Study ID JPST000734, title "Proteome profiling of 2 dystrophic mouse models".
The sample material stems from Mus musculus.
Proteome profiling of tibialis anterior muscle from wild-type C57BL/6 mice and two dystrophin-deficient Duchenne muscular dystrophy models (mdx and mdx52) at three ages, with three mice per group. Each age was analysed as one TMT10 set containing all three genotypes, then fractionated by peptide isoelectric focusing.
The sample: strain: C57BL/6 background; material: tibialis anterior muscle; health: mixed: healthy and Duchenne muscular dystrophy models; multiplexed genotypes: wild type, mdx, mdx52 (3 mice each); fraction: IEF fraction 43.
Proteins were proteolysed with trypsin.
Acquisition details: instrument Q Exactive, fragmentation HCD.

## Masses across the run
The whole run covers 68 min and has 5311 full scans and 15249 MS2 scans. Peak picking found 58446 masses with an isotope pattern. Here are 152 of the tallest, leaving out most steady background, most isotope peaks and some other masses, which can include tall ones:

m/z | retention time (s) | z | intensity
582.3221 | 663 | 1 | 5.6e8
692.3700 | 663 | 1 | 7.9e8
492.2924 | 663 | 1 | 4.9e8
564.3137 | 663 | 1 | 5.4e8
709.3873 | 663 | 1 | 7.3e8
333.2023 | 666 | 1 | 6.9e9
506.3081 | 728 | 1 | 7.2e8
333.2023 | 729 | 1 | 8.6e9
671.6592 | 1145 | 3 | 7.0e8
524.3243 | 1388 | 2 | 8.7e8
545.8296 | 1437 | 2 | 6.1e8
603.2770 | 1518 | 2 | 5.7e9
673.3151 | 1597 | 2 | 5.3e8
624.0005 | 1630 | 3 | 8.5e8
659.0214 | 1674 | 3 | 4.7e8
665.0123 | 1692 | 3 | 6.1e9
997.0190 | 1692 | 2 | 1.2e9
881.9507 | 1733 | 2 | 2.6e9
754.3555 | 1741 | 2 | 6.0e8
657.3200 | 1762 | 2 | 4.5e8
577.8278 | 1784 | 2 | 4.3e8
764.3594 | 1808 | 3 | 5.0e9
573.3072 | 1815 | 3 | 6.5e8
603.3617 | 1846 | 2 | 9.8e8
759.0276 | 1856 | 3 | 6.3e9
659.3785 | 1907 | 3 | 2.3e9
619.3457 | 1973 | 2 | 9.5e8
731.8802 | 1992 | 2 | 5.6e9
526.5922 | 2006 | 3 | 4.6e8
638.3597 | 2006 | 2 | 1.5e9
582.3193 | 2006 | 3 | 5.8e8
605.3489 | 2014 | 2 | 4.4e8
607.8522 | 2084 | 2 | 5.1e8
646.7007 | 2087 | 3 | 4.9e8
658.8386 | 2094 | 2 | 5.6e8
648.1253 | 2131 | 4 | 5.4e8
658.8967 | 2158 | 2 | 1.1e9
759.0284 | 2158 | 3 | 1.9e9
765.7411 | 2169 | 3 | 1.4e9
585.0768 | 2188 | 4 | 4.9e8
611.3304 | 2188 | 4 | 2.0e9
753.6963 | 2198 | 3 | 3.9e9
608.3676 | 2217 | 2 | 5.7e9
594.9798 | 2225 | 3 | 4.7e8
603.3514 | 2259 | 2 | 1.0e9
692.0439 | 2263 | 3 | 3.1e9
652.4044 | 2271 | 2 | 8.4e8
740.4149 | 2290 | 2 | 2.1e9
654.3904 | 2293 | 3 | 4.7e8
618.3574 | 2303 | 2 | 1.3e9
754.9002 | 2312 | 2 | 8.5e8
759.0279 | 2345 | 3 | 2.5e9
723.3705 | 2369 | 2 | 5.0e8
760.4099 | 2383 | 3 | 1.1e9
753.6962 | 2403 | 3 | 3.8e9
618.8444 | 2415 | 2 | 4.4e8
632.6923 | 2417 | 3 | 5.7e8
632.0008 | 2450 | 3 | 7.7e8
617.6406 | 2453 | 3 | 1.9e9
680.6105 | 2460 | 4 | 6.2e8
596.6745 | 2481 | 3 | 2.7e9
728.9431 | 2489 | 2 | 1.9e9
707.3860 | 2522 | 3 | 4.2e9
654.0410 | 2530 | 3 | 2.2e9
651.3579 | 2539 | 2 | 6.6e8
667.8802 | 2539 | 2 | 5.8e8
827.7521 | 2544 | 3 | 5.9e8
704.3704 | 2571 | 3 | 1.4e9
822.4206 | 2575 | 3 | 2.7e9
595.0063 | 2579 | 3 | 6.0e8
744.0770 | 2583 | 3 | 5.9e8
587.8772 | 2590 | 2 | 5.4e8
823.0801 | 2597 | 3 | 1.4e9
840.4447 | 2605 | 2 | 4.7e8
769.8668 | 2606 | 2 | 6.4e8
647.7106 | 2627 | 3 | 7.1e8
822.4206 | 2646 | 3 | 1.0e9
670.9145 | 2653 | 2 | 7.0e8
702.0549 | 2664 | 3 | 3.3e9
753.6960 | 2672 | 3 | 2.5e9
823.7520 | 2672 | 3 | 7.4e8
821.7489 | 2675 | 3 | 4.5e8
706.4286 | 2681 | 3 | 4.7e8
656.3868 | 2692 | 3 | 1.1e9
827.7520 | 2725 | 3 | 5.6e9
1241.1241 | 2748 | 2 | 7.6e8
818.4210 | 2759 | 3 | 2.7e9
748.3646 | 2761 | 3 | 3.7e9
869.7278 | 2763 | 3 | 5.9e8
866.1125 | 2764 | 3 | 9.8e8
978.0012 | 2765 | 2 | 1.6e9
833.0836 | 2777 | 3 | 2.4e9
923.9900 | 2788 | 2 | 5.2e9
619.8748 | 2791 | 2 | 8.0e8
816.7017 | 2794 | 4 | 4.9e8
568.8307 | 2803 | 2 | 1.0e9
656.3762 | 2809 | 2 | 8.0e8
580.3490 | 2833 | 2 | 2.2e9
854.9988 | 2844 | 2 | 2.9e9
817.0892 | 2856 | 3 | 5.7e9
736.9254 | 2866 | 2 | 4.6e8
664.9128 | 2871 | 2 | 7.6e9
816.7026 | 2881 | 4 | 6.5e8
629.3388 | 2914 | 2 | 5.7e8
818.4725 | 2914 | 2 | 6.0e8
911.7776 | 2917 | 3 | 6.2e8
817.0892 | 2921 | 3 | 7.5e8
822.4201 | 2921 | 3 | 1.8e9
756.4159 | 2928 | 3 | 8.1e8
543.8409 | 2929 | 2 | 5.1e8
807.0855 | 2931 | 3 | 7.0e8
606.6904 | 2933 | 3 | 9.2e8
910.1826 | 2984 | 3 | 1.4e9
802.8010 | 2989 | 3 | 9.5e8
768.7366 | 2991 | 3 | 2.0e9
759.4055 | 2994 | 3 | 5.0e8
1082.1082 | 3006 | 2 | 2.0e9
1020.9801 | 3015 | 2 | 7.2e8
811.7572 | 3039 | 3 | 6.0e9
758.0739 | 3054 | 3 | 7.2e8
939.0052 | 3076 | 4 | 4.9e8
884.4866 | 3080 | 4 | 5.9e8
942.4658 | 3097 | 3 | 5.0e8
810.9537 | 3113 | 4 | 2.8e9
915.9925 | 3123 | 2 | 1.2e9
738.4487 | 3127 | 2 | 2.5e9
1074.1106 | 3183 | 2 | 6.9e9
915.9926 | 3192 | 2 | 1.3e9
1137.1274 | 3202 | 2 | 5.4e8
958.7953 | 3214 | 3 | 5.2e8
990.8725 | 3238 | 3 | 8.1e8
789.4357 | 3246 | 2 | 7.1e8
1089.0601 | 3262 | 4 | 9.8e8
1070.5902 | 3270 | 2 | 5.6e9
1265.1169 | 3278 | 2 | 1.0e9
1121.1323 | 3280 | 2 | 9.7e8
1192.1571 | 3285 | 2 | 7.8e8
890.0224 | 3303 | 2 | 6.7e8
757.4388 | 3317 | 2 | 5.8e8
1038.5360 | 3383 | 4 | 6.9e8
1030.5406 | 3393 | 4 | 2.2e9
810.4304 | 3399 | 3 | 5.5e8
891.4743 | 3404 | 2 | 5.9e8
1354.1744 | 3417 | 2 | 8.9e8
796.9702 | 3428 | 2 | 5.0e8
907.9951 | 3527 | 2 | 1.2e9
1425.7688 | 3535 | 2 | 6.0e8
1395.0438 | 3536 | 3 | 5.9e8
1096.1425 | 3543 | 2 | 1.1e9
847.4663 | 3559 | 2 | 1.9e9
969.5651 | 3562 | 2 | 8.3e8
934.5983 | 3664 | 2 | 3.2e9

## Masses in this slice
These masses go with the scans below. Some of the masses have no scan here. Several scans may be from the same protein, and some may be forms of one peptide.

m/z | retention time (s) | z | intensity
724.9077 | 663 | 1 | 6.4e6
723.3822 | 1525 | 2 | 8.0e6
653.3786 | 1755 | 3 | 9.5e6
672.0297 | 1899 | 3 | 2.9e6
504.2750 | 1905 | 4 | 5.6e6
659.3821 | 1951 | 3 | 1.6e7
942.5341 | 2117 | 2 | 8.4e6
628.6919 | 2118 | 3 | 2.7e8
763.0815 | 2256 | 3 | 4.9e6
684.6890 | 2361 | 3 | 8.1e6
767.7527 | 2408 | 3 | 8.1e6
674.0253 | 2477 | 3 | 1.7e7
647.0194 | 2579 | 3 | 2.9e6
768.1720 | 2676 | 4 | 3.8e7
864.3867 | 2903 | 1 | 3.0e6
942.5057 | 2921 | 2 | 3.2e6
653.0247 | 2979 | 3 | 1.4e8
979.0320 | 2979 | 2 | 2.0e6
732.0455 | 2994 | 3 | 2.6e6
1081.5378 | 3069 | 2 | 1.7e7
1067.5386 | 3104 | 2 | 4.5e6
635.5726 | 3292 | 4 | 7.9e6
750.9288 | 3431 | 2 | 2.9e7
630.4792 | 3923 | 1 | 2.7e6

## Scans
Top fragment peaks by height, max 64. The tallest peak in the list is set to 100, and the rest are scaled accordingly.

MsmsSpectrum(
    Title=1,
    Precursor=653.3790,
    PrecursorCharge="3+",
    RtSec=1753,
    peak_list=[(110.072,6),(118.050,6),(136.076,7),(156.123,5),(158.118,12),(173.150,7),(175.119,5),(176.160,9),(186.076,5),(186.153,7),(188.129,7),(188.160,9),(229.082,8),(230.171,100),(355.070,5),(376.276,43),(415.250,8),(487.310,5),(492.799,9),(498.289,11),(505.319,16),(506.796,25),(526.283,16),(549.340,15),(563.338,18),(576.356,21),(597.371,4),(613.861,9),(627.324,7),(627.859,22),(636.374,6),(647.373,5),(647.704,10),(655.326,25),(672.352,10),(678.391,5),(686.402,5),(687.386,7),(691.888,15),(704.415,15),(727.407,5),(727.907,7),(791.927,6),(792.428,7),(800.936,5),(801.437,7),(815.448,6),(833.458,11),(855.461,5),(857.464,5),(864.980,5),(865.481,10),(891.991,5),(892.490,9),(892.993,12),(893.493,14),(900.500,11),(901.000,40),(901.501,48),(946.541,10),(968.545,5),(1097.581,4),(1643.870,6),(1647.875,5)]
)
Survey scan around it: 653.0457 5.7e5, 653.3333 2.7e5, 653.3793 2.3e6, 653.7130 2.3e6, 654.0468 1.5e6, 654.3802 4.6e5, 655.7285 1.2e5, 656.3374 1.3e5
Fragment matches:
m/z 376.276: y1 +K[TMT6plex]
m/z 505.319: y2 +E
m/z 576.356: y3 +A
m/z 704.415: y4 +Q
m/z 833.458: y5 +E
m/z 946.541: y6 +L
m/z 526.283: b3 +[TMT6plex]-D[Dehydrated]AQ
m/z 655.326: b4 +E
m/z 506.796: b5^2+ +K[TMT6plex]
m/z 563.338: b6^2+ +L
m/z 627.859: b7^2+ +E
m/z 691.888: b8^2+ +Q
m/z 727.407: b9^2+ +A
m/z 791.927: b10^2+ +E
m/z 487.310: y2-18
m/z 686.402: y4-18
m/z 687.386: y4-17
m/z 815.448: y5-18
m/z 498.289: a3
m/z 647.373: precursor-18^3+
m/z 647.704: precursor-17^3+
m/z 230.171: tag ion
m/z 727.907: b9^2+ iso1
m/z 792.428: b10^2+ iso1
Shortlist:
  [TMT6plex]-D[Dehydrated]AQEK[TMT6plex]LEQAEK[TMT6plex] - 85%

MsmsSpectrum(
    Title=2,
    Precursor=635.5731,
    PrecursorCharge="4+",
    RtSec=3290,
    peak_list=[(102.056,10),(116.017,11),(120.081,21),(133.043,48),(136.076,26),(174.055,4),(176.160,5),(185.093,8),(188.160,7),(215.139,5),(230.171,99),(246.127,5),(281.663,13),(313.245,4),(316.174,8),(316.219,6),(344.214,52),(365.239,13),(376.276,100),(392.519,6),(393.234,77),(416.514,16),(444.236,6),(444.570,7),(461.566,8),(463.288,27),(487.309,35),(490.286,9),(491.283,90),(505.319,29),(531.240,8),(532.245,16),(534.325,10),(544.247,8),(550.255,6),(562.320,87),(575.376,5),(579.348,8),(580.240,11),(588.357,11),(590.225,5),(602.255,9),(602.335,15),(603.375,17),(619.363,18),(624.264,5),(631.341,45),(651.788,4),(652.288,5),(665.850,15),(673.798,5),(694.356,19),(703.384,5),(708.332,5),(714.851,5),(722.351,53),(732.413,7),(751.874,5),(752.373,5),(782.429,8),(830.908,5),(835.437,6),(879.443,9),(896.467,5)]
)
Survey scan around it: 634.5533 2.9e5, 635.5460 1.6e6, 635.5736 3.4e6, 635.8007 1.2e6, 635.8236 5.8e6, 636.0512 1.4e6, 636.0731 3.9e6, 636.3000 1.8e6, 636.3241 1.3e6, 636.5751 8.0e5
Fragment matches:
m/z 376.276: y1 +K[TMT6plex]
m/z 505.319: y2 +E
m/z 619.363: y3 +N
m/z 782.429: y4 +Y
m/z 896.467: y5 +N
m/z 751.874: y11^2+
m/z 344.214: b1 +[TMT6plex]-N
m/z 491.283: b2 +F
m/z 562.320: b3 +A
m/z 722.351: b4 +C[Carbamidomethyl]
m/z 835.437: b5 +L
m/z 487.309: y2-18
m/z 602.335: y3-17
m/z 879.443: y5-17
m/z 714.851: y10-17^2+
m/z 316.219: a1
m/z 463.288: a2
m/z 534.325: a3
m/z 694.356: a4
m/z 215.139: internal LT
m/z 102.056: imm. E
m/z 120.081: imm. F
m/z 133.043: imm. C(cam)
m/z 136.076: imm. Y
m/z 230.171: tag ion
m/z 752.373: y11^2+ iso1
Shortlist:
  [TMT6plex]-NFAC[Carbamidomethyl]LTTGDVIAINYNEK[TMT6plex], carrying a potassium ion in place of a proton (+37.956 Da) at an undetermined site - 90%

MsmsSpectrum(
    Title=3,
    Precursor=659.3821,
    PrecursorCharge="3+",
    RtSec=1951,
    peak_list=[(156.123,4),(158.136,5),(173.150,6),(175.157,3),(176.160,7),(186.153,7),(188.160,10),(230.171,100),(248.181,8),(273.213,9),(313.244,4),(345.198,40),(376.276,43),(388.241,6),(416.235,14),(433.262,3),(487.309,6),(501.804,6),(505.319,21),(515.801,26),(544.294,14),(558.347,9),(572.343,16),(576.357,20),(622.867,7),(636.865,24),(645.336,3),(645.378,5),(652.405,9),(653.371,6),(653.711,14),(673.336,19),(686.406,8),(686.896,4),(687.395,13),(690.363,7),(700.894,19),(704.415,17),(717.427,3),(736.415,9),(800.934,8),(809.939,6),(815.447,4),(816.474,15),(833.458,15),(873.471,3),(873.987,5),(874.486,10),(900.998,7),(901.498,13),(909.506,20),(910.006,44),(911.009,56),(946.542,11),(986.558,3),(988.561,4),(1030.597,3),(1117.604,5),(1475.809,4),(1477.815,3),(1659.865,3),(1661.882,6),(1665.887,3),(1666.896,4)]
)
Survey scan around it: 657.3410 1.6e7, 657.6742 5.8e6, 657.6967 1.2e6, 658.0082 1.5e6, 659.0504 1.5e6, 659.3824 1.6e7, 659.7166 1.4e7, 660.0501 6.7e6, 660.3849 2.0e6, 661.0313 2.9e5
Relative to scan 1, this peptide measures about 18.01 Da heavier. The peaks in common include that scan's y1, y2, y3, y4, y5 and y6. Shifted by that mass, divided by the ion's charge: scan 1's b3 to 544.294, b4 to 673.336, b5^2+ to 515.801, b6^2+ to 572.343, b7^2+ to 636.865.
Fragment matches:
m/z 376.276: y1 +K[TMT6plex]
m/z 505.319: y2 +E
m/z 576.357: y3 +A
m/z 704.415: y4 +Q
m/z 833.458: y5 +E
m/z 946.542: y6 +L
m/z 652.405: y7^2+ +K[TMT6plex]
m/z 816.474: y10^2+ +AQE
m/z 345.198: b1 +[TMT6plex]-D
m/z 416.235: b2 +A
m/z 544.294: b3 +Q
m/z 673.336: b4 +E
m/z 1030.597: b5 +K[TMT6plex]
m/z 515.801: b5^2+
m/z 572.343: b6^2+ +L
m/z 636.865: b7^2+ +E
m/z 700.894: b8^2+ +Q
m/z 736.415: b9^2+ +A
m/z 800.934: b10^2+ +E
m/z 487.309: y2-18
m/z 558.347: y3-18
m/z 686.406: y4-18
m/z 687.395: y4-17
m/z 815.447: y5-18
m/z 388.241: a2
m/z 653.711: precursor-17^3+
m/z 230.171: tag ion
Shortlist:
  [TMT6plex]-DAQEK[TMT6plex]LEQAEK[TMT6plex] - 99%

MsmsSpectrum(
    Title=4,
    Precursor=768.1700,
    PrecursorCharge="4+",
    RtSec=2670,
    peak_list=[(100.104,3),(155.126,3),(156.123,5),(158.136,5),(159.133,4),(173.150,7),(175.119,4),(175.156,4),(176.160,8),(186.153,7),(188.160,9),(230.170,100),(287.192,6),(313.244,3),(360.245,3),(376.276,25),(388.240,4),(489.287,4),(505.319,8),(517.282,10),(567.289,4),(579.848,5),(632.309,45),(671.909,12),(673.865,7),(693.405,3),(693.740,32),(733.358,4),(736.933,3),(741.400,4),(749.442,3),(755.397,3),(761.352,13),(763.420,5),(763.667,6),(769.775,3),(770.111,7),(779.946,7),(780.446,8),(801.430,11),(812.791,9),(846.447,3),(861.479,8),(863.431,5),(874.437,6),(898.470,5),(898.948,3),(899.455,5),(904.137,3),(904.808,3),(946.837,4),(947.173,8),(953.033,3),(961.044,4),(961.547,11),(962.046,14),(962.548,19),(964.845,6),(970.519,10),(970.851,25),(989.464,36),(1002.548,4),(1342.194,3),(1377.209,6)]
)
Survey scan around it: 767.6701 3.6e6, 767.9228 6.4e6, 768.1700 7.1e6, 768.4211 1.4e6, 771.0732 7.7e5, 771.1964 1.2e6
Fragment matches:
m/z 376.276: y1 +K[TMT6plex]
m/z 505.319: y2 +E
m/z 801.430: y5 +D[Dehydrated]AQ
m/z 579.848: y6^2+ +K[TMT6plex]
m/z 287.192: b1 +[TMT6plex]-G
m/z 388.240: b2 +T
m/z 517.282: b3 +E
m/z 632.309: b4 +D
m/z 761.352: b5 +E
m/z 989.464: b7 +VE
m/z 673.865: b8^2+ +K[TMT6plex]
m/z 755.397: b9^2+ +Y
m/z 863.431: b11^2+ +SE
m/z 360.245: a2
m/z 489.287: a3
m/z 733.358: a5
m/z 763.667: precursor-18^4+
m/z 749.442: internal VEK[TMT6plex]Y
m/z 230.170: tag ion
Shortlist:
  [TMT6plex]-GTEDEVEK[TMT6plex]YSESVK[TMT6plex]D[Dehydrated]AQEK[TMT6plex] - 85%

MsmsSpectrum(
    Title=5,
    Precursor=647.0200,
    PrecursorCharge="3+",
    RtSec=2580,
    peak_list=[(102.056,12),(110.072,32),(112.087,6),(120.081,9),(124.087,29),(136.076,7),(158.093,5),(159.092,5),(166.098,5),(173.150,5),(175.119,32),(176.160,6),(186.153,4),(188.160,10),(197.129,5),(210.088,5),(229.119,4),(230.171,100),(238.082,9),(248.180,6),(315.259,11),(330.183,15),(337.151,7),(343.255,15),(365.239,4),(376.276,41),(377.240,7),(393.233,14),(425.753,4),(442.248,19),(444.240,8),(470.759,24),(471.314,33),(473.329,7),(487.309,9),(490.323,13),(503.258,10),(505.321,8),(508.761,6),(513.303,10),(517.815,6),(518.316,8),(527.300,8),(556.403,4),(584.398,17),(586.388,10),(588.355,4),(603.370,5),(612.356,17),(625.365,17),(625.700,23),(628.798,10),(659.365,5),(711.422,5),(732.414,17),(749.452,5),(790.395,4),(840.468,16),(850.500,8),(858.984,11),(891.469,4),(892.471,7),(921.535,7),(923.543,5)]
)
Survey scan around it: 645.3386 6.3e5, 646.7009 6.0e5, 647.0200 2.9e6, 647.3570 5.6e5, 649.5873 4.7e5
Fragment matches:
m/z 175.119: y1 +R
m/z 503.258: y4 +AQE
m/z 659.365: y5 +R
m/z 330.183: y5^2+
m/z 444.240: y7^2+ +LD
m/z 508.761: y8^2+ +E
m/z 628.798: y10^2+ +E[Dehydrated]E
m/z 343.255: b1 +[TMT6plex]-I
m/z 471.314: b2 +Q
m/z 584.398: b3 +L
m/z 923.543: b6 +VE[Dehydrated]E
m/z 158.093: y1-17
m/z 790.395: y13-17^2+
m/z 315.259: a1
m/z 556.403: a3
m/z 102.056: imm. E
m/z 112.087: imm. R-17
m/z 230.171: tag ion
Shortlist:
  [TMT6plex]-IQLVE[Dehydrated]EELDRAQER - 45%
  [TMT6plex]-IQLVEE[Dehydrated]ELDRAQER - 45%
The doubt is over which residue is modified.

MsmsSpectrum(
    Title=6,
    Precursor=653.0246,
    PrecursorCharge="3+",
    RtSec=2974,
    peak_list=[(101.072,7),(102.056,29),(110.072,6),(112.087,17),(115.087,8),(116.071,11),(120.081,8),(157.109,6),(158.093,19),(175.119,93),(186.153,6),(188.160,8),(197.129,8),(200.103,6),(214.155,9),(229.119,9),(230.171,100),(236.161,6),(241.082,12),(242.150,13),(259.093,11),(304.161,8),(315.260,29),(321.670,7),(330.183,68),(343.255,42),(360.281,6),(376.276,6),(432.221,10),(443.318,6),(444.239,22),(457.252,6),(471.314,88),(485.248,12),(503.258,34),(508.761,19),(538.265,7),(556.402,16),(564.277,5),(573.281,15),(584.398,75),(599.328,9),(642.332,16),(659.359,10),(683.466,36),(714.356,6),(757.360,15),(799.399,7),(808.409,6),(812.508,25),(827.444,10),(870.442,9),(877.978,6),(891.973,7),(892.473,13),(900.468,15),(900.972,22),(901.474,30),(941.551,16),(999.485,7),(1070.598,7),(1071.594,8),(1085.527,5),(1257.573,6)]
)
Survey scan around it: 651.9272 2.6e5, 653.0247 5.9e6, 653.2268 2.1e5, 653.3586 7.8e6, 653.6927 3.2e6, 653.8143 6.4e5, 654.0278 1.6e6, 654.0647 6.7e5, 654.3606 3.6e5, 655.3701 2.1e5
Fragment matches:
m/z 175.119: y1 +R
m/z 304.161: y2 +E
m/z 432.221: y3 +Q
m/z 503.258: y4 +A
m/z 659.359: y5 +R
m/z 330.183: y5^2+
m/z 444.239: y7^2+ +LD
m/z 508.761: y8^2+ +E
m/z 573.281: y9^2+ +E
m/z 343.255: b1 +[TMT6plex]-I
m/z 471.314: b2 +Q
m/z 584.398: b3 +L
m/z 683.466: b4 +V
m/z 812.508: b5 +E
m/z 941.551: b6 +E
m/z 1070.598: b7 +E
m/z 891.973: b13^2+
m/z 157.109: y1-18
m/z 158.093: y1-17
m/z 485.248: y4-18
m/z 642.332: y5-17
m/z 321.670: y5-17^2+
m/z 757.360: y6-17
m/z 870.442: y7-17
m/z 999.485: y8-17
m/z 564.277: y9-18^2+
m/z 1257.573: y10-17
m/z 799.399: y13-17^2+
m/z 315.260: a1
m/z 443.318: a2
m/z 556.402: a3
m/z 200.103: internal AQ
m/z 214.155: internal QL-28
m/z 229.119: internal VE
m/z 241.082: internal EE-18
m/z 242.150: internal QL
m/z 259.093: internal EE
m/z 101.072: imm. Q
m/z 102.056: imm. E
m/z 112.087: imm. R-17
m/z 230.171: tag ion
m/z 892.473: b13^2+ iso1
m/z 1071.594: b7 iso1
Shortlist:
  [TMT6plex]-IQLVEEELDRAQER - 99%

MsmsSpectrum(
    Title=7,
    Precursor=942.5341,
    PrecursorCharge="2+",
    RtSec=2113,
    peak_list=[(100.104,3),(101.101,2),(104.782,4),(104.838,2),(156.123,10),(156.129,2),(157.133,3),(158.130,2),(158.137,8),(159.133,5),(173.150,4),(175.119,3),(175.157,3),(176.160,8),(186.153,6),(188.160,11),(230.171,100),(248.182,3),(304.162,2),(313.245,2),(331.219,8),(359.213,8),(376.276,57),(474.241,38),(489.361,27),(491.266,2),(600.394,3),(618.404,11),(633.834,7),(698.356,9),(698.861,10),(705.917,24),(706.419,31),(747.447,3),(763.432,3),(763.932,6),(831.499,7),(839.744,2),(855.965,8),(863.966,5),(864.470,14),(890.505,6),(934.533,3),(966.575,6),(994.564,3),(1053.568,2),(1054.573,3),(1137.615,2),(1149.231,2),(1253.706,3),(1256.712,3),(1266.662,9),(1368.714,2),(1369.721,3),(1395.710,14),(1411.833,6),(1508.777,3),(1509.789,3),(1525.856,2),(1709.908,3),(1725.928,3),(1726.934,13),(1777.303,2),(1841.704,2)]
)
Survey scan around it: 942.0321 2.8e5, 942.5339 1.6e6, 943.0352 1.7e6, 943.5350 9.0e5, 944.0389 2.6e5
Fragment matches:
m/z 376.276: y1 +K[TMT6plex]
m/z 489.361: y2 +I
m/z 618.404: y3 +E
m/z 747.447: y4 +E
m/z 890.505: y5 +E[Methyl]
m/z 1053.568: y6 +Y
m/z 705.917: y7^2+ +K[TMT6plex]
m/z 1525.856: y8 +D
m/z 763.432: y8^2+
m/z 359.213: b1 +[TMT6plex]-E
m/z 474.241: b2 +D
m/z 831.499: b3 +K[TMT6plex]
m/z 994.564: b4 +Y
m/z 1137.615: b5 +E[Methyl]
m/z 1266.662: b6 +E
m/z 633.834: b6^2+
m/z 1395.710: b7 +E
m/z 698.356: b7^2+
m/z 600.394: y3-18
m/z 331.219: a1
m/z 230.171: tag ion
m/z 698.861: b7^2+ iso1
m/z 706.419: y7^2+ iso1
Shortlist:
  [TMT6plex]-EDK[TMT6plex]YE[Methyl]EEIK[TMT6plex] - 90%

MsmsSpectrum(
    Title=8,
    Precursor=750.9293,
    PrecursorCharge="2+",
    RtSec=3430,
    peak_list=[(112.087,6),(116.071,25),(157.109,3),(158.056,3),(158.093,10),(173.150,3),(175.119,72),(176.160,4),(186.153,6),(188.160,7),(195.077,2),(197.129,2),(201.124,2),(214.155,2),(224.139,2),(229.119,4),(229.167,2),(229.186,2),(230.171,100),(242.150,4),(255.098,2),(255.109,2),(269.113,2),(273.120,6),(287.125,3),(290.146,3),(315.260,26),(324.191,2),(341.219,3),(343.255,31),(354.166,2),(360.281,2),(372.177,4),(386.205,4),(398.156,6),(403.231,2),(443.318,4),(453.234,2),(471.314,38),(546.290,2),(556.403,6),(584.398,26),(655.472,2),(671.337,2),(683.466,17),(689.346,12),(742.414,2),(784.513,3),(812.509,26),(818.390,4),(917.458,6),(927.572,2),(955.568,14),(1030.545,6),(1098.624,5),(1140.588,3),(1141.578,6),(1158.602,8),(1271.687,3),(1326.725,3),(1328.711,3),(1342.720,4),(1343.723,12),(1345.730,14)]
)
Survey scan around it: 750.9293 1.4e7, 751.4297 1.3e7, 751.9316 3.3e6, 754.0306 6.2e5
Against scan 6, this peptide measures about 456.21 Da lighter. The peaks in common include that scan's b1, b2, b3, b4, b5 and y1.
Fragment matches:
m/z 175.119: y1 +R
m/z 290.146: y2 +D
m/z 403.231: y3 +L
m/z 546.290: y4 +E[Methyl]
m/z 689.346: y5 +E[Methyl]
m/z 818.390: y6 +E
m/z 917.458: y7 +V
m/z 1030.545: y8 +L
m/z 1158.602: y9 +Q
m/z 343.255: b1 +[TMT6plex]-I
m/z 471.314: b2 +Q
m/z 584.398: b3 +L
m/z 683.466: b4 +V
m/z 812.509: b5 +E
m/z 955.568: b6 +E[Methyl]
m/z 1098.624: b7 +E[Methyl]
m/z 1326.725: b9 +LD
m/z 157.109: y1-18
m/z 158.093: y1-17
m/z 273.120: y2-17
m/z 386.205: y3-17
m/z 671.337: y5-18
m/z 1140.588: y9-18
m/z 1141.578: y9-17
m/z 315.260: a1
m/z 443.318: a2
m/z 556.403: a3
m/z 655.472: a4
m/z 784.513: a5
m/z 927.572: a6
m/z 742.414: precursor-17^2+
m/z 201.124: internal VE-28
m/z 214.155: internal QL-28
m/z 229.119: internal VE
m/z 242.150: internal QL
m/z 269.113: internal E[Methyl]E[Methyl]-18
m/z 287.125: internal E[Methyl]E[Methyl]
m/z 341.219: internal QLV
m/z 354.166: internal VEE[Methyl]-18
m/z 372.177: internal VEE[Methyl]
m/z 112.087: imm. R-17
m/z 230.171: tag ion
Shortlist:
  [TMT6plex]-IQLVEE[Methyl]E[Methyl]LDR - 90%

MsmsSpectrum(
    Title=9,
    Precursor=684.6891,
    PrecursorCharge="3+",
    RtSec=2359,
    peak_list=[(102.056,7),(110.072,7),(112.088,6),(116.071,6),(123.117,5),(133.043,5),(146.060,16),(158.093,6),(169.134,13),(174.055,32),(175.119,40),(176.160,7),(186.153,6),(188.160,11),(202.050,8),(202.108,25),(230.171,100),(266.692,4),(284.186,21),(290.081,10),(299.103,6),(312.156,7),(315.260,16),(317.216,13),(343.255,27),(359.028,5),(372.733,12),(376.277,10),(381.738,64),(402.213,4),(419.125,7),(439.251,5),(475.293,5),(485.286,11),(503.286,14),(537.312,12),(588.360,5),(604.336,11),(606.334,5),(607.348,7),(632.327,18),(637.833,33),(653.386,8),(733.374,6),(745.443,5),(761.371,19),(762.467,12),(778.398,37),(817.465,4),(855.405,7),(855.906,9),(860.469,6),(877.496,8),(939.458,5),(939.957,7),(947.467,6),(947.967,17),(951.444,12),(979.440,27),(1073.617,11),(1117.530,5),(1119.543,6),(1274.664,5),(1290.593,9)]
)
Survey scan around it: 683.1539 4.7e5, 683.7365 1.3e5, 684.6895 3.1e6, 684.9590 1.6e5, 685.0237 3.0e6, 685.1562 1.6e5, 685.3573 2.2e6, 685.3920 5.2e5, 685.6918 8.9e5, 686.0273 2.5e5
Fragment matches:
m/z 175.119: y1 +R
m/z 266.692: y2^2+ +K[TMT6plex]
m/z 317.216: y3^2+ +T
m/z 762.467: y4 +E
m/z 381.738: y4^2+
m/z 877.496: y5 +D
m/z 439.251: y5^2+
m/z 1073.617: y7 +PV
m/z 537.312: y7^2+
m/z 855.405: y11^2+
m/z 343.255: b1 +[TMT6plex]-L
m/z 503.286: b2 +C[Carbamidomethyl]
m/z 632.327: b3 +E
m/z 761.371: b4 +E
m/z 979.440: b5 +W[Dioxidation]
m/z 1290.593: b8 +PVD
m/z 158.093: y1-17
m/z 745.443: y4-17
m/z 372.733: y4-18^2+
m/z 860.469: y5-17
m/z 1274.664: y8-17
m/z 637.833: y8-17^2+
m/z 315.260: a1
m/z 475.293: a2
m/z 604.336: a3
m/z 733.374: a4
m/z 951.444: a5
m/z 290.081: internal C[Carbamidomethyl]E
m/z 312.156: internal PVD
m/z 419.125: internal C[Carbamidomethyl]EE
m/z 588.360: internal ETK[TMT6plex]
m/z 102.056: imm. E
m/z 112.088: imm. R-17
m/z 133.043: imm. C(cam)
m/z 230.171: tag ion
m/z 855.906: y11^2+ iso1
Shortlist:
  [TMT6plex]-LC[Carbamidomethyl]EEW[Dioxidation]PVDETK[TMT6plex]R - 90%

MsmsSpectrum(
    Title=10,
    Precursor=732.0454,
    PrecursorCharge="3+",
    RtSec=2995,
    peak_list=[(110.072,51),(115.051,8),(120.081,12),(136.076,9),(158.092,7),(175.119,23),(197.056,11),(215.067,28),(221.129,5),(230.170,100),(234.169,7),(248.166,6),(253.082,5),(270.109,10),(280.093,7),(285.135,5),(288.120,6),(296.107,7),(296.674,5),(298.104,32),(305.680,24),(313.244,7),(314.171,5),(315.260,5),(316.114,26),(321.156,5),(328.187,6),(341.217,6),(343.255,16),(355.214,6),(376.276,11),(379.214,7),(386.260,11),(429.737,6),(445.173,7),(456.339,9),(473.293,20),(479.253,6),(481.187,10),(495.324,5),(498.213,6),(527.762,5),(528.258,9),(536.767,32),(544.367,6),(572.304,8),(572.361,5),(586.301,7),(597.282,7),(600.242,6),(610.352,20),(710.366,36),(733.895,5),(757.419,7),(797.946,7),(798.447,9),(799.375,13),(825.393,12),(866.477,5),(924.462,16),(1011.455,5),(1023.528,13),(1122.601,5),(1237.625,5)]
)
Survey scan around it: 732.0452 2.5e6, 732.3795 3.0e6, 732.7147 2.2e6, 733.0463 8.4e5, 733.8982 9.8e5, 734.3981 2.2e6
Fragment matches:
m/z 175.119: y1 +R
m/z 498.213: y3 +C[Carbamidomethyl]Y
m/z 597.282: y4 +V
m/z 710.366: y5 +L
m/z 825.393: y6 +D
m/z 924.462: y7 +V
m/z 1023.528: y8 +V
m/z 1122.601: y9 +V
m/z 1237.625: y10 +D
m/z 479.253: b5^2+
m/z 536.767: b6^2+ +D
m/z 586.301: b7^2+ +V
m/z 158.092: y1-17
m/z 321.156: y2-17
m/z 481.187: y3-17
m/z 527.762: b6-18^2+
m/z 528.258: b6-17^2+
m/z 314.171: internal DVV
m/z 328.187: internal VDL
m/z 110.072: imm. H
m/z 120.081: imm. F
m/z 136.076: imm. Y
m/z 230.170: tag ion
Shortlist:
  [TMT6plex]-NTFHK[Succinyl]DVVVDLVC[Carbamidomethyl]YR - 85%

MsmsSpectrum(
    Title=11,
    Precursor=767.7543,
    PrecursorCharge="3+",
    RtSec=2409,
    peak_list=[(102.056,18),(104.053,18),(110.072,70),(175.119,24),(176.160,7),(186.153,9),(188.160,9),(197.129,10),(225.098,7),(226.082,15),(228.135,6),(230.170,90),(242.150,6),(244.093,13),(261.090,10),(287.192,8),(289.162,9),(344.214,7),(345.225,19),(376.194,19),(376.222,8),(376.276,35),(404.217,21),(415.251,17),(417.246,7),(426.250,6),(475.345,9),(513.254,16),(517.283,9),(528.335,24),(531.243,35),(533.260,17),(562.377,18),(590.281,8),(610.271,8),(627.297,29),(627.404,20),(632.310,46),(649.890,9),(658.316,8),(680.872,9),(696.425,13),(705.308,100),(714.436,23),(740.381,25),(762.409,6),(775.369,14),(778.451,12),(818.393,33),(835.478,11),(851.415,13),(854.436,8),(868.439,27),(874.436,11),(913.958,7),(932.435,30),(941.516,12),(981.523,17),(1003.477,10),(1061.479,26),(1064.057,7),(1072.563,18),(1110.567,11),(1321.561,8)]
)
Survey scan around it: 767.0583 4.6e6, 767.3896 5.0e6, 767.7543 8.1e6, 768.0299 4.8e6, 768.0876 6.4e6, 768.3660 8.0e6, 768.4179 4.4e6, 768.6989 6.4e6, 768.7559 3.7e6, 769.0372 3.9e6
Compared with scan 4, this peptide measures about 768.41 Da lighter. Recurring here: that scan's b1, b3, b4 and y1.
Fragment matches:
m/z 376.276: y1 +K[TMT6plex]
m/z 475.345: y2 +V
m/z 562.377: y3 +S
m/z 778.451: y5 +SE
m/z 941.516: y6 +Y
m/z 649.890: y7^2+ +K[TMT6plex]
m/z 835.478: y10^2+ +E[Methyl]VE
m/z 287.192: b1 +[TMT6plex]-G
m/z 517.283: b3 +TE
m/z 632.310: b4 +D
m/z 775.369: b5 +E[Methyl]
m/z 874.436: b6 +V
m/z 1003.477: b7 +E
m/z 680.872: b8^2+ +K[TMT6plex]
m/z 762.409: b9^2+ +Y
m/z 913.958: b12^2+ +SES
m/z 102.056: imm. E
m/z 230.170: tag ion
Shortlist:
  [TMT6plex]-GTEDE[Methyl]VEK[TMT6plex]YSESVK[TMT6plex] - 90%

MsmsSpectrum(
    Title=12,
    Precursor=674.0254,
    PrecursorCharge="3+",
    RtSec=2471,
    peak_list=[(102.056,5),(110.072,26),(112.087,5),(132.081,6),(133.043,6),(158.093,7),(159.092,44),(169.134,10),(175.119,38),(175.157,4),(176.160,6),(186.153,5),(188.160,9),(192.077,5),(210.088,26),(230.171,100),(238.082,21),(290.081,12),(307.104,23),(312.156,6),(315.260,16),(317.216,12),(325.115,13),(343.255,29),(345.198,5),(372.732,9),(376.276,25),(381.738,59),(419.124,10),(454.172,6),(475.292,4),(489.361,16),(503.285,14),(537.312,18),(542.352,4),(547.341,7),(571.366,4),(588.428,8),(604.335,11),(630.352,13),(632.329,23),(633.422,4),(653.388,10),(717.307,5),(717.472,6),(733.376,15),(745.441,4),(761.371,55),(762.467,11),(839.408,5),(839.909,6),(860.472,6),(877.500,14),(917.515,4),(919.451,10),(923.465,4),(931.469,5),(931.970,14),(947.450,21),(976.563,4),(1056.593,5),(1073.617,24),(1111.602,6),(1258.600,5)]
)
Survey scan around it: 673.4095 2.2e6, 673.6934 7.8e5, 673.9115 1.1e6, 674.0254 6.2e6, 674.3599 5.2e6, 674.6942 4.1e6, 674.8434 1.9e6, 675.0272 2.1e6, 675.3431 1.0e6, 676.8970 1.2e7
Relative to scan 9, this peptide measures about 31.99 Da lighter. The peaks in common include scan 9's b4, y1, y3^2+, y4, y4^2+, y5, y7 and y7^2+. Shifted by that mass, divided by the ion's charge: that scan's b5 to 947.450, b8 to 1258.600, y11^2+ to 839.408.
Fragment matches:
m/z 175.119: y1 +R
m/z 633.422: y3 +TK[TMT6plex]
m/z 317.216: y3^2+
m/z 762.467: y4 +E
m/z 381.738: y4^2+
m/z 877.500: y5 +D
m/z 976.563: y6 +V
m/z 1073.617: y7 +P
m/z 537.312: y7^2+
m/z 630.352: y8^2+ +W
m/z 839.408: y11^2+ +C[Carbamidomethyl]EE
m/z 343.255: b1 +[TMT6plex]-L
m/z 503.285: b2 +C[Carbamidomethyl]
m/z 632.329: b3 +E
m/z 761.371: b4 +E
m/z 947.450: b5 +W
m/z 1258.600: b8 +PVD
m/z 158.093: y1-17
m/z 745.441: y4-17
m/z 372.732: y4-18^2+
m/z 860.472: y5-17
m/z 1056.593: y7-17
m/z 315.260: a1
m/z 475.292: a2
m/z 604.335: a3
m/z 733.376: a4
m/z 919.451: a5
m/z 290.081: internal C[Carbamidomethyl]E
m/z 312.156: internal PVD
m/z 419.124: internal C[Carbamidomethyl]EE
m/z 102.056: imm. E
m/z 112.087: imm. R-17
m/z 133.043: imm. C(cam)
m/z 159.092: imm. W
m/z 230.171: tag ion
m/z 839.909: y11^2+ iso1
Shortlist:
  [TMT6plex]-LC[Carbamidomethyl]EEWPVDETK[TMT6plex]R - 99%

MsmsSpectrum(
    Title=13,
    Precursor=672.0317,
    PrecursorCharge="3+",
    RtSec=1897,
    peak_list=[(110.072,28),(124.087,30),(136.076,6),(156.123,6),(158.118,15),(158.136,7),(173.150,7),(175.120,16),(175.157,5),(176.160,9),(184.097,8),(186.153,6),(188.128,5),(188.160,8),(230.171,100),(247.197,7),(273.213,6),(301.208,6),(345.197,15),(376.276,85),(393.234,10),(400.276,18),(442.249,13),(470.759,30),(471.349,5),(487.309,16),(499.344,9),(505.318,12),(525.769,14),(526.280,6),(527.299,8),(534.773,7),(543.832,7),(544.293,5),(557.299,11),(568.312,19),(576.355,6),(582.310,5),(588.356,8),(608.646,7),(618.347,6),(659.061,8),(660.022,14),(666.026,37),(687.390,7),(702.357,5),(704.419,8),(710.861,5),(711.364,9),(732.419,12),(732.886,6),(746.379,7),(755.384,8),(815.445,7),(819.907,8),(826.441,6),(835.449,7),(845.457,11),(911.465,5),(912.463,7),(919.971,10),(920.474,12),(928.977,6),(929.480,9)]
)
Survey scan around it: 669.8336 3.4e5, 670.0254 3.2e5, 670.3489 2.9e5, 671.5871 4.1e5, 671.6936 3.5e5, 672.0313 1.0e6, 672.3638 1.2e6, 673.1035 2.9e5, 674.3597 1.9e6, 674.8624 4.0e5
Against scan 3, this peptide measures about 37.95 Da heavier. The peaks in common include scan 3's b1, b3, y1, y2, y3 and y4. Shifted by that mass, divided by the ion's charge: scan 3's b5^2+ to 534.773, b9^2+ to 755.384, b10^2+ to 819.907, y10^2+ to 835.449.
Fragment matches:
m/z 376.276: y1 +K[TMT6plex]
m/z 505.318: y2 +E
m/z 576.355: y3 +A
m/z 704.419: y4 +Q
m/z 835.449: y10^2+
m/z 557.299: y10^3+
m/z 345.197: b1 +[TMT6plex]-D
m/z 544.293: b3 +AQ
m/z 534.773: b5^2+ +E[Cation:Ca]K[TMT6plex]
m/z 755.384: b9^2+
m/z 819.907: b10^2+ +E
m/z 487.309: y2-18
m/z 687.390: y4-17
m/z 815.445: y5-18
m/z 826.441: y10-18^2+
m/z 526.280: b3-18
m/z 525.769: b5-18^2+
m/z 582.310: b6-18^2+
m/z 710.861: b8-18^2+
m/z 746.379: b9-18^2+
m/z 666.026: precursor-18^3+
m/z 230.171: tag ion
m/z 711.364: b8-18^2+ iso1
Shortlist:
  [TMT6plex]-DAQEK[TMT6plex]LEQAEK[TMT6plex] with a calcium ion in place of two protons (+37.947 Da); the site is not settled - 90%

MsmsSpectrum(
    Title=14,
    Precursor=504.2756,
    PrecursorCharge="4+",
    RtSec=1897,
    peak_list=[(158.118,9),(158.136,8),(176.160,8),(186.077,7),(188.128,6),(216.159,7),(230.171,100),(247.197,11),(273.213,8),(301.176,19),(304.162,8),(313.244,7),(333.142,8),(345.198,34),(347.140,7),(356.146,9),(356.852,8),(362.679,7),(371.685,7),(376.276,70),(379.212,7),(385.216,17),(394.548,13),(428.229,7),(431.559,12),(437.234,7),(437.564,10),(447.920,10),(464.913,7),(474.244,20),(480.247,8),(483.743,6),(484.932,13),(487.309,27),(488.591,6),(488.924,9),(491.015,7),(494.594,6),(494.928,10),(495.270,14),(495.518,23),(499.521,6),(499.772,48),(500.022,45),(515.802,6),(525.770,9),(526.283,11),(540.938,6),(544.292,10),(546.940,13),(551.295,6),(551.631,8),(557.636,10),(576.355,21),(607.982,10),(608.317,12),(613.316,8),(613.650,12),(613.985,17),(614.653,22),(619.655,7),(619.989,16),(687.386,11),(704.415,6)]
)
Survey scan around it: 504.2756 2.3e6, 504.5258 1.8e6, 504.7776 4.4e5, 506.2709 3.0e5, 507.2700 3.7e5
The same neutral mass as scan 13, at another charge and at about the same time. A modification may sit on another residue here, which would move the fragments between the two sites. The peaks in common include scan 13's b1, b3 and y1.
Fragment matches:
m/z 376.276: y1 +K[TMT6plex]
m/z 371.685: y4^2+ +QAE[Cation:Ca]
m/z 447.920: y7^3+ +K[TMT6plex]LE
m/z 345.198: b1 +[TMT6plex]-D
m/z 544.292: b3 +AQ
m/z 515.802: b5^2+ +EK[TMT6plex]
m/z 362.679: y4-18^2+
m/z 483.743: y6-18^2+
m/z 526.283: b3-18
m/z 499.772: precursor-18^4+
m/z 500.022: precursor-17^4+
m/z 230.171: tag ion
Shortlist:
  [TMT6plex]-DAQEK[TMT6plex]LEQAEK[TMT6plex] + a calcium ion in place of two protons (+37.947 Da) (site open) - 90%

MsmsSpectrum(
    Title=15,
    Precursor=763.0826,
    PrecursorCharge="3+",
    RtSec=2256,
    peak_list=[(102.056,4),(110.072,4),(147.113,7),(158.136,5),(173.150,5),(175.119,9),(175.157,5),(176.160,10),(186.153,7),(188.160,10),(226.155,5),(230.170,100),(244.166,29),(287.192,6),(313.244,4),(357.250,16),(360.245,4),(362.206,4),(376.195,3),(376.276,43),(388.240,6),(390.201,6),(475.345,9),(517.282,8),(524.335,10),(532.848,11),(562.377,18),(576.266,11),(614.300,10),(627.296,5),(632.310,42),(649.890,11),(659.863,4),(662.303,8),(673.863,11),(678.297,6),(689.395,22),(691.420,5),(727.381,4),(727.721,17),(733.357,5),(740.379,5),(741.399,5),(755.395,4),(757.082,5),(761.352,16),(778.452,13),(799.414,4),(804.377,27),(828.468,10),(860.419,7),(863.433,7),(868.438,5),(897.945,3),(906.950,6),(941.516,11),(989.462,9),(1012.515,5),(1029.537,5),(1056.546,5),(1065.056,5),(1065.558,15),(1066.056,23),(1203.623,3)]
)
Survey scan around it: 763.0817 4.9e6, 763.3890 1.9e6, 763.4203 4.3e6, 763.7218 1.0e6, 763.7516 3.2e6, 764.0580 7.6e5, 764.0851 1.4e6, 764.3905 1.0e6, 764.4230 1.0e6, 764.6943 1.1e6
Relative to scan 11, the neutral mass is about 14.02 Da lighter. Shared peaks include that scan's b3, b4, y1, y2, y3, y5, y6 and y7^2+. Moved by the same mass, divided by the ion's charge: that scan's b5 to 761.352, b6 to 860.419, b7 to 989.462, b8^2+ to 673.863, b9^2+ to 755.395.
Fragment matches:
m/z 376.276: y1 +K[TMT6plex]
m/z 475.345: y2 +V
m/z 562.377: y3 +S
m/z 691.420: y4 +E
m/z 778.452: y5 +S
m/z 941.516: y6 +Y
m/z 649.890: y7^2+ +K[TMT6plex]
m/z 828.468: y10^2+ +EVE
m/z 287.192: b1 +[TMT6plex]-G
m/z 388.240: b2 +T
m/z 517.282: b3 +E
m/z 632.310: b4 +D
m/z 761.352: b5 +E
m/z 860.419: b6 +V
m/z 989.462: b7 +E
m/z 673.863: b8^2+ +K[TMT6plex]
m/z 755.395: b9^2+ +Y
m/z 863.433: b11^2+ +SE
m/z 906.950: b12^2+ +S
m/z 614.300: b4-18
m/z 897.945: b12-18^2+
m/z 360.245: a2
m/z 733.357: a5
m/z 757.082: precursor-18^3+
m/z 102.056: imm. E
m/z 230.170: tag ion
Shortlist:
  [TMT6plex]-GTEDEVEK[TMT6plex]YSESVK[TMT6plex] - 99%

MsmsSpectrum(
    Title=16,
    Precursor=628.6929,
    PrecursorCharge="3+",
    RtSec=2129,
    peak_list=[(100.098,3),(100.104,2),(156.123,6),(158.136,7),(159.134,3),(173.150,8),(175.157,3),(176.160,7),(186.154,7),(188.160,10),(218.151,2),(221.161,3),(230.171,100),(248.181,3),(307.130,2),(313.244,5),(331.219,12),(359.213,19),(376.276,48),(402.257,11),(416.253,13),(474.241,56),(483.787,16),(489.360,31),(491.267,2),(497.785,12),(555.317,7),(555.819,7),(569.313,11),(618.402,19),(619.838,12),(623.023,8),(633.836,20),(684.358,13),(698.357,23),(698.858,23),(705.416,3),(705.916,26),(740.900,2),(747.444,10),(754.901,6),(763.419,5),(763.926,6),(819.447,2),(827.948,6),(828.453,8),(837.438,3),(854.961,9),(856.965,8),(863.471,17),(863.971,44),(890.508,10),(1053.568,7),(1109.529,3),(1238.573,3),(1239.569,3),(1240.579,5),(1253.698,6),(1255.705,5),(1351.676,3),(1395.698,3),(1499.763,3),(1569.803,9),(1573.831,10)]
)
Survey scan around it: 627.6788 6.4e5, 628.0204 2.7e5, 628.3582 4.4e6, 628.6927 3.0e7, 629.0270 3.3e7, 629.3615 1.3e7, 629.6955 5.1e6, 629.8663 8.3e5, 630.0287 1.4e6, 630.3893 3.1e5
Same neutral mass as scan 7, in a different charge state and at about the same time. Recurring here: that scan's b7^2+, y1, y2, y3, y4, y5, y6 and y7^2+.
Fragment matches:
m/z 376.276: y1 +K[TMT6plex]
m/z 489.360: y2 +I
m/z 618.402: y3 +E
m/z 747.444: y4 +E
m/z 890.508: y5 +E[Methyl]
m/z 1053.568: y6 +Y
m/z 705.916: y7^2+ +K[TMT6plex]
m/z 359.213: b1 +[TMT6plex]-E
m/z 474.241: b2 +D
m/z 416.253: b3^2+ +K[TMT6plex]
m/z 497.785: b4^2+ +Y
m/z 569.313: b5^2+ +E[Methyl]
m/z 633.836: b6^2+ +E
m/z 1395.698: b7 +E
m/z 698.357: b7^2+
m/z 754.901: b8^2+ +I
m/z 331.219: a1
m/z 307.130: internal YE[Methyl]
m/z 230.171: tag ion
m/z 698.858: b7^2+ iso1
Shortlist:
  [TMT6plex]-EDK[TMT6plex]YE[Methyl]EEIK[TMT6plex] - 90%

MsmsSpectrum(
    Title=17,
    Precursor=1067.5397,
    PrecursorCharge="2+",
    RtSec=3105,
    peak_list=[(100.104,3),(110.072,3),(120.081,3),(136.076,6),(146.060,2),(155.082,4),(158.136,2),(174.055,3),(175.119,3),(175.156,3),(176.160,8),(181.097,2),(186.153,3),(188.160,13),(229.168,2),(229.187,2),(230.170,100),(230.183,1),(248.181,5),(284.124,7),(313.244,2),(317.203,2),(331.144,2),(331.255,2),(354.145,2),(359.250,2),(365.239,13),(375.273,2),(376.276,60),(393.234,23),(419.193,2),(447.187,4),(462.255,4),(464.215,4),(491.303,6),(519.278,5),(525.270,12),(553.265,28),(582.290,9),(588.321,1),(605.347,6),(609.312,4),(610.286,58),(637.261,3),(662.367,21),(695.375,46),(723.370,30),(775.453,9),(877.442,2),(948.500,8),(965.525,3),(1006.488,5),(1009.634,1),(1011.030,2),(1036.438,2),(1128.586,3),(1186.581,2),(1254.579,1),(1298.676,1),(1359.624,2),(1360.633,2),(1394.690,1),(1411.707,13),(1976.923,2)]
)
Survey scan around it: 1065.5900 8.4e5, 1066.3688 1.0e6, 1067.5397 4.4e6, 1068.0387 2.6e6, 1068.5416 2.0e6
Fragment matches:
m/z 376.276: y1 +K[TMT6plex]
m/z 491.303: y2 +D
m/z 605.347: y3 +N
m/z 662.367: y4 +G
m/z 775.453: y5 +L
m/z 965.525: y6 +W[Trp->Kynurenin]
m/z 1128.586: y7 +Y
m/z 1411.707: y10 +PGE
m/z 393.234: b1 +[TMT6plex]-Y
m/z 553.265: b2 +C[Carbamidomethyl]
m/z 610.286: b3 +G
m/z 723.370: b4 +L
m/z 877.442: b6 +PG
m/z 1006.488: b7 +E
m/z 1359.624: b9 +YW[Trp->Kynurenin]
m/z 359.250: y1-17
m/z 588.321: y3-17
m/z 948.500: y6-17
m/z 1394.690: y10-17
m/z 365.239: a1
m/z 525.270: a2
m/z 582.290: a3
m/z 695.375: a4
m/z 155.082: internal PG
m/z 284.124: internal PGE
m/z 331.144: internal C[Carbamidomethyl]GL
m/z 354.145: internal YW[Trp->Kynurenin]
m/z 447.187: internal PGEY
m/z 637.261: internal PGEYW[Trp->Kynurenin]
m/z 136.076: imm. Y
m/z 230.170: tag ion
m/z 1360.633: b9 iso1
Shortlist:
  [TMT6plex]-YC[Carbamidomethyl]GLPGEYW[Trp->Kynurenin]LGNDK[TMT6plex] - 90%

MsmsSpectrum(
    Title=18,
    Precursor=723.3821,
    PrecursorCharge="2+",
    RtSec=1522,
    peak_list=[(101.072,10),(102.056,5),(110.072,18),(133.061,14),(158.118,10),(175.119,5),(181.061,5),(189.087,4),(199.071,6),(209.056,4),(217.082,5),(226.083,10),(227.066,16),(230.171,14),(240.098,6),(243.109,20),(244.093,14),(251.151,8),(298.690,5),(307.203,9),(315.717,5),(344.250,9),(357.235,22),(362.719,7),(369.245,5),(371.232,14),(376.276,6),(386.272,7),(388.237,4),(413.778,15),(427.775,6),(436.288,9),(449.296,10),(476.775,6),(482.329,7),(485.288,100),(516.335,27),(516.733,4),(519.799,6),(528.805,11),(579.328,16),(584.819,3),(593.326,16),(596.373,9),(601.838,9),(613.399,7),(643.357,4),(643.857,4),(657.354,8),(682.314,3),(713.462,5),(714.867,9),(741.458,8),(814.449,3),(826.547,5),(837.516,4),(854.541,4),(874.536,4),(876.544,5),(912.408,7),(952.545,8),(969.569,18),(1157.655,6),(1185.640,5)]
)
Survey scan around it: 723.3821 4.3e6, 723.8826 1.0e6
Fragment matches:
m/z 133.061: y1 +N
m/z 386.272: b1 +[TMT6plex]-R
m/z 613.399: b3 +LN
m/z 741.458: b4 +Q
m/z 854.541: b5 +L
m/z 427.775: b5^2+
m/z 969.569: b6 +D
m/z 485.288: b6^2+
m/z 528.805: b7^2+ +S
m/z 1185.640: b8 +E
m/z 593.326: b8^2+
m/z 657.354: b9^2+ +Q
m/z 243.109: y2-18
m/z 244.093: y2-17
m/z 482.329: b2-17
m/z 596.373: b3-17
m/z 837.516: b5-17
m/z 952.545: b6-17
m/z 476.775: b6-17^2+
m/z 519.799: b7-18^2+
m/z 713.462: a4
m/z 826.547: a5
m/z 1157.655: a8
m/z 714.867: precursor-17^2+
m/z 189.087: internal SE-28
m/z 199.071: internal SE-18
m/z 217.082: internal SE
m/z 101.072: imm. Q
m/z 102.056: imm. E
m/z 230.171: tag ion
Shortlist:
  [TMT6plex]-RLNQLDSEQN - 99%

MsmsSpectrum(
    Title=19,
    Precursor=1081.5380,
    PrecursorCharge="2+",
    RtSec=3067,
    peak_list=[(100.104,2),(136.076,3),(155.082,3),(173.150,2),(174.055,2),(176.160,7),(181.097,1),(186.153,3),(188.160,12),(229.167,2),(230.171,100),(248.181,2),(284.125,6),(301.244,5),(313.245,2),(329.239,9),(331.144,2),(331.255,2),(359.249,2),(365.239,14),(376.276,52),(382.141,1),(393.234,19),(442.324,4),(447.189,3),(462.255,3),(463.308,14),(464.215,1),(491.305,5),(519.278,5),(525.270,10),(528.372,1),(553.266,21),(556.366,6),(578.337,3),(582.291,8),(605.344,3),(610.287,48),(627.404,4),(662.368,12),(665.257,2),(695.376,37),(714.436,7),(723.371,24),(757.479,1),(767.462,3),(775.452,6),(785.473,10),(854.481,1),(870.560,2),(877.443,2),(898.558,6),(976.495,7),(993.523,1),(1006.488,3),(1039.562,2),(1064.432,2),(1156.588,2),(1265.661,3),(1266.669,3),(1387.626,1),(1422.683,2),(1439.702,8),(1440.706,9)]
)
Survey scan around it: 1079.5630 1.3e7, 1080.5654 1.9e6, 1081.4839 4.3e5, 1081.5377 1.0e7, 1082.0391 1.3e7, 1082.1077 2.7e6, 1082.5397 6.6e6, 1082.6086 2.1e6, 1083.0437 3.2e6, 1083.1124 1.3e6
Relative to scan 17, the neutral mass is about 28.00 Da heavier. The peaks in common include that scan's b4, b6, b7, y1, y2, y3, y4 and y5. Shifted by that mass: scan 17's b9 to 1387.626, y6 to 993.523, y7 to 1156.588, y10 to 1439.702.
Fragment matches:
m/z 376.276: y1 +K[TMT6plex]
m/z 491.305: y2 +D
m/z 605.344: y3 +N
m/z 662.368: y4 +G
m/z 775.452: y5 +L
m/z 993.523: y6 +W[Dioxidation]
m/z 1156.588: y7 +Y
m/z 1439.702: y10 +PGE
m/z 393.234: b1 +[TMT6plex]-Y
m/z 553.266: b2 +C[Carbamidomethyl]
m/z 610.287: b3 +G
m/z 723.371: b4 +L
m/z 877.443: b6 +PG
m/z 1006.488: b7 +E
m/z 1387.626: b9 +YW[Dioxidation]
m/z 359.249: y1-17
m/z 976.495: y6-17
m/z 1422.683: y10-17
m/z 365.239: a1
m/z 525.270: a2
m/z 582.291: a3
m/z 695.376: a4
m/z 155.082: internal PG
m/z 284.125: internal PGE
m/z 331.144: internal C[Carbamidomethyl]GL
m/z 382.141: internal YW[Dioxidation]
m/z 447.189: internal PGEY
m/z 665.257: internal PGEYW[Dioxidation]
m/z 136.076: imm. Y
m/z 230.171: tag ion
m/z 1440.706: y10 iso1
Shortlist:
  [TMT6plex]-YC[Carbamidomethyl]GLPGEYW[Dioxidation]LGNDK[TMT6plex] - 90%

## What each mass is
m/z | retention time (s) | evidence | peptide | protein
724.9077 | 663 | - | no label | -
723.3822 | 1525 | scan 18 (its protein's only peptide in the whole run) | [TMT6plex]-RLNQLDSEQN | Lsmem1 (rests on one peptide)
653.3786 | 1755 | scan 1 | [TMT6plex]-D[Dehydrated]AQEK[TMT6plex]LEQAEK[TMT6plex] | Tpm2
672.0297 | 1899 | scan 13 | [TMT6plex]-DAQEK[TMT6plex]LEQAEK[TMT6plex] plus a calcium ion in place of two protons (+37.947 Da), site not determined | Tpm2
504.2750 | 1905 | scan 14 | [TMT6plex]-DAQEK[TMT6plex]LEQAEK[TMT6plex] with a calcium ion in place of two protons (+37.947 Da); the site is not settled | Tpm2
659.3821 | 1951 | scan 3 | [TMT6plex]-DAQEK[TMT6plex]LEQAEK[TMT6plex] | Tpm2
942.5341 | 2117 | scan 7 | [TMT6plex]-EDK[TMT6plex]YE[Methyl]EEIK[TMT6plex] | Tpm2 (or a close relative)
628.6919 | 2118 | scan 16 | [TMT6plex]-EDK[TMT6plex]YE[Methyl]EEIK[TMT6plex] | Tpm2 (or a close relative)
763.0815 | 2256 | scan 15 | [TMT6plex]-GTEDEVEK[TMT6plex]YSESVK[TMT6plex] | Tpm2
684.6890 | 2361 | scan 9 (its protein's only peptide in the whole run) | [TMT6plex]-LC[Carbamidomethyl]EEW[Dioxidation]PVDETK[TMT6plex]R | Uqcc2 (rests on one peptide)
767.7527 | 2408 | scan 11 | [TMT6plex]-GTEDE[Methyl]VEK[TMT6plex]YSESVK[TMT6plex] | Tpm2
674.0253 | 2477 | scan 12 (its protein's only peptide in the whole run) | [TMT6plex]-LC[Carbamidomethyl]EEWPVDETK[TMT6plex]R | Uqcc2 (rests on one peptide)
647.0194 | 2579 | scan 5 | [TMT6plex]-IQLVE[Dehydrated]EELDRAQER (site uncertain) | Tpm2 (or a close relative)
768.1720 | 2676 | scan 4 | [TMT6plex]-GTEDEVEK[TMT6plex]YSESVK[TMT6plex]D[Dehydrated]AQEK[TMT6plex] | Tpm2
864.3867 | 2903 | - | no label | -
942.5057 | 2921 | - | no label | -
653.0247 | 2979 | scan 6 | [TMT6plex]-IQLVEEELDRAQER | Tpm2 (or a close relative)
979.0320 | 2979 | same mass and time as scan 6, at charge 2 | [TMT6plex]-IQLVEEELDRAQER | Tpm2 (or a close relative)
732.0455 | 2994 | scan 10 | [TMT6plex]-NTFHK[Succinyl]DVVVDLVC[Carbamidomethyl]YR | Ogdh
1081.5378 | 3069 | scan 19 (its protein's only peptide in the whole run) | [TMT6plex]-YC[Carbamidomethyl]GLPGEYW[Dioxidation]LGNDK[TMT6plex] | Fgb (rests on one peptide)
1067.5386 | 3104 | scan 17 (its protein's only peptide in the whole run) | [TMT6plex]-YC[Carbamidomethyl]GLPGEYW[Trp->Kynurenin]LGNDK[TMT6plex] | Fgb (rests on one peptide)
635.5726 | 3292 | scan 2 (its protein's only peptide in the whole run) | [TMT6plex]-NFAC[Carbamidomethyl]LTTGDVIAINYNEK[TMT6plex] + a potassium ion in place of a proton (+37.956 Da) (site open) | Ufd1 (rests on one peptide)
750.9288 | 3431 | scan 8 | [TMT6plex]-IQLVEE[Methyl]E[Methyl]LDR | Tpm2 (or a close relative)
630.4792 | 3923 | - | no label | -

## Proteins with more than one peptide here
- Scans 1, 3, 4, 5, 6, 7, 8, 11, 13, 14, 15 and 16: 6 peptides of Tropomyosin beta chain (Tpm2, P58774). These scans cover residues 52-76, 92-105 and 218-226 of its 284 residues. 3 of the peptides could also come from a close relative.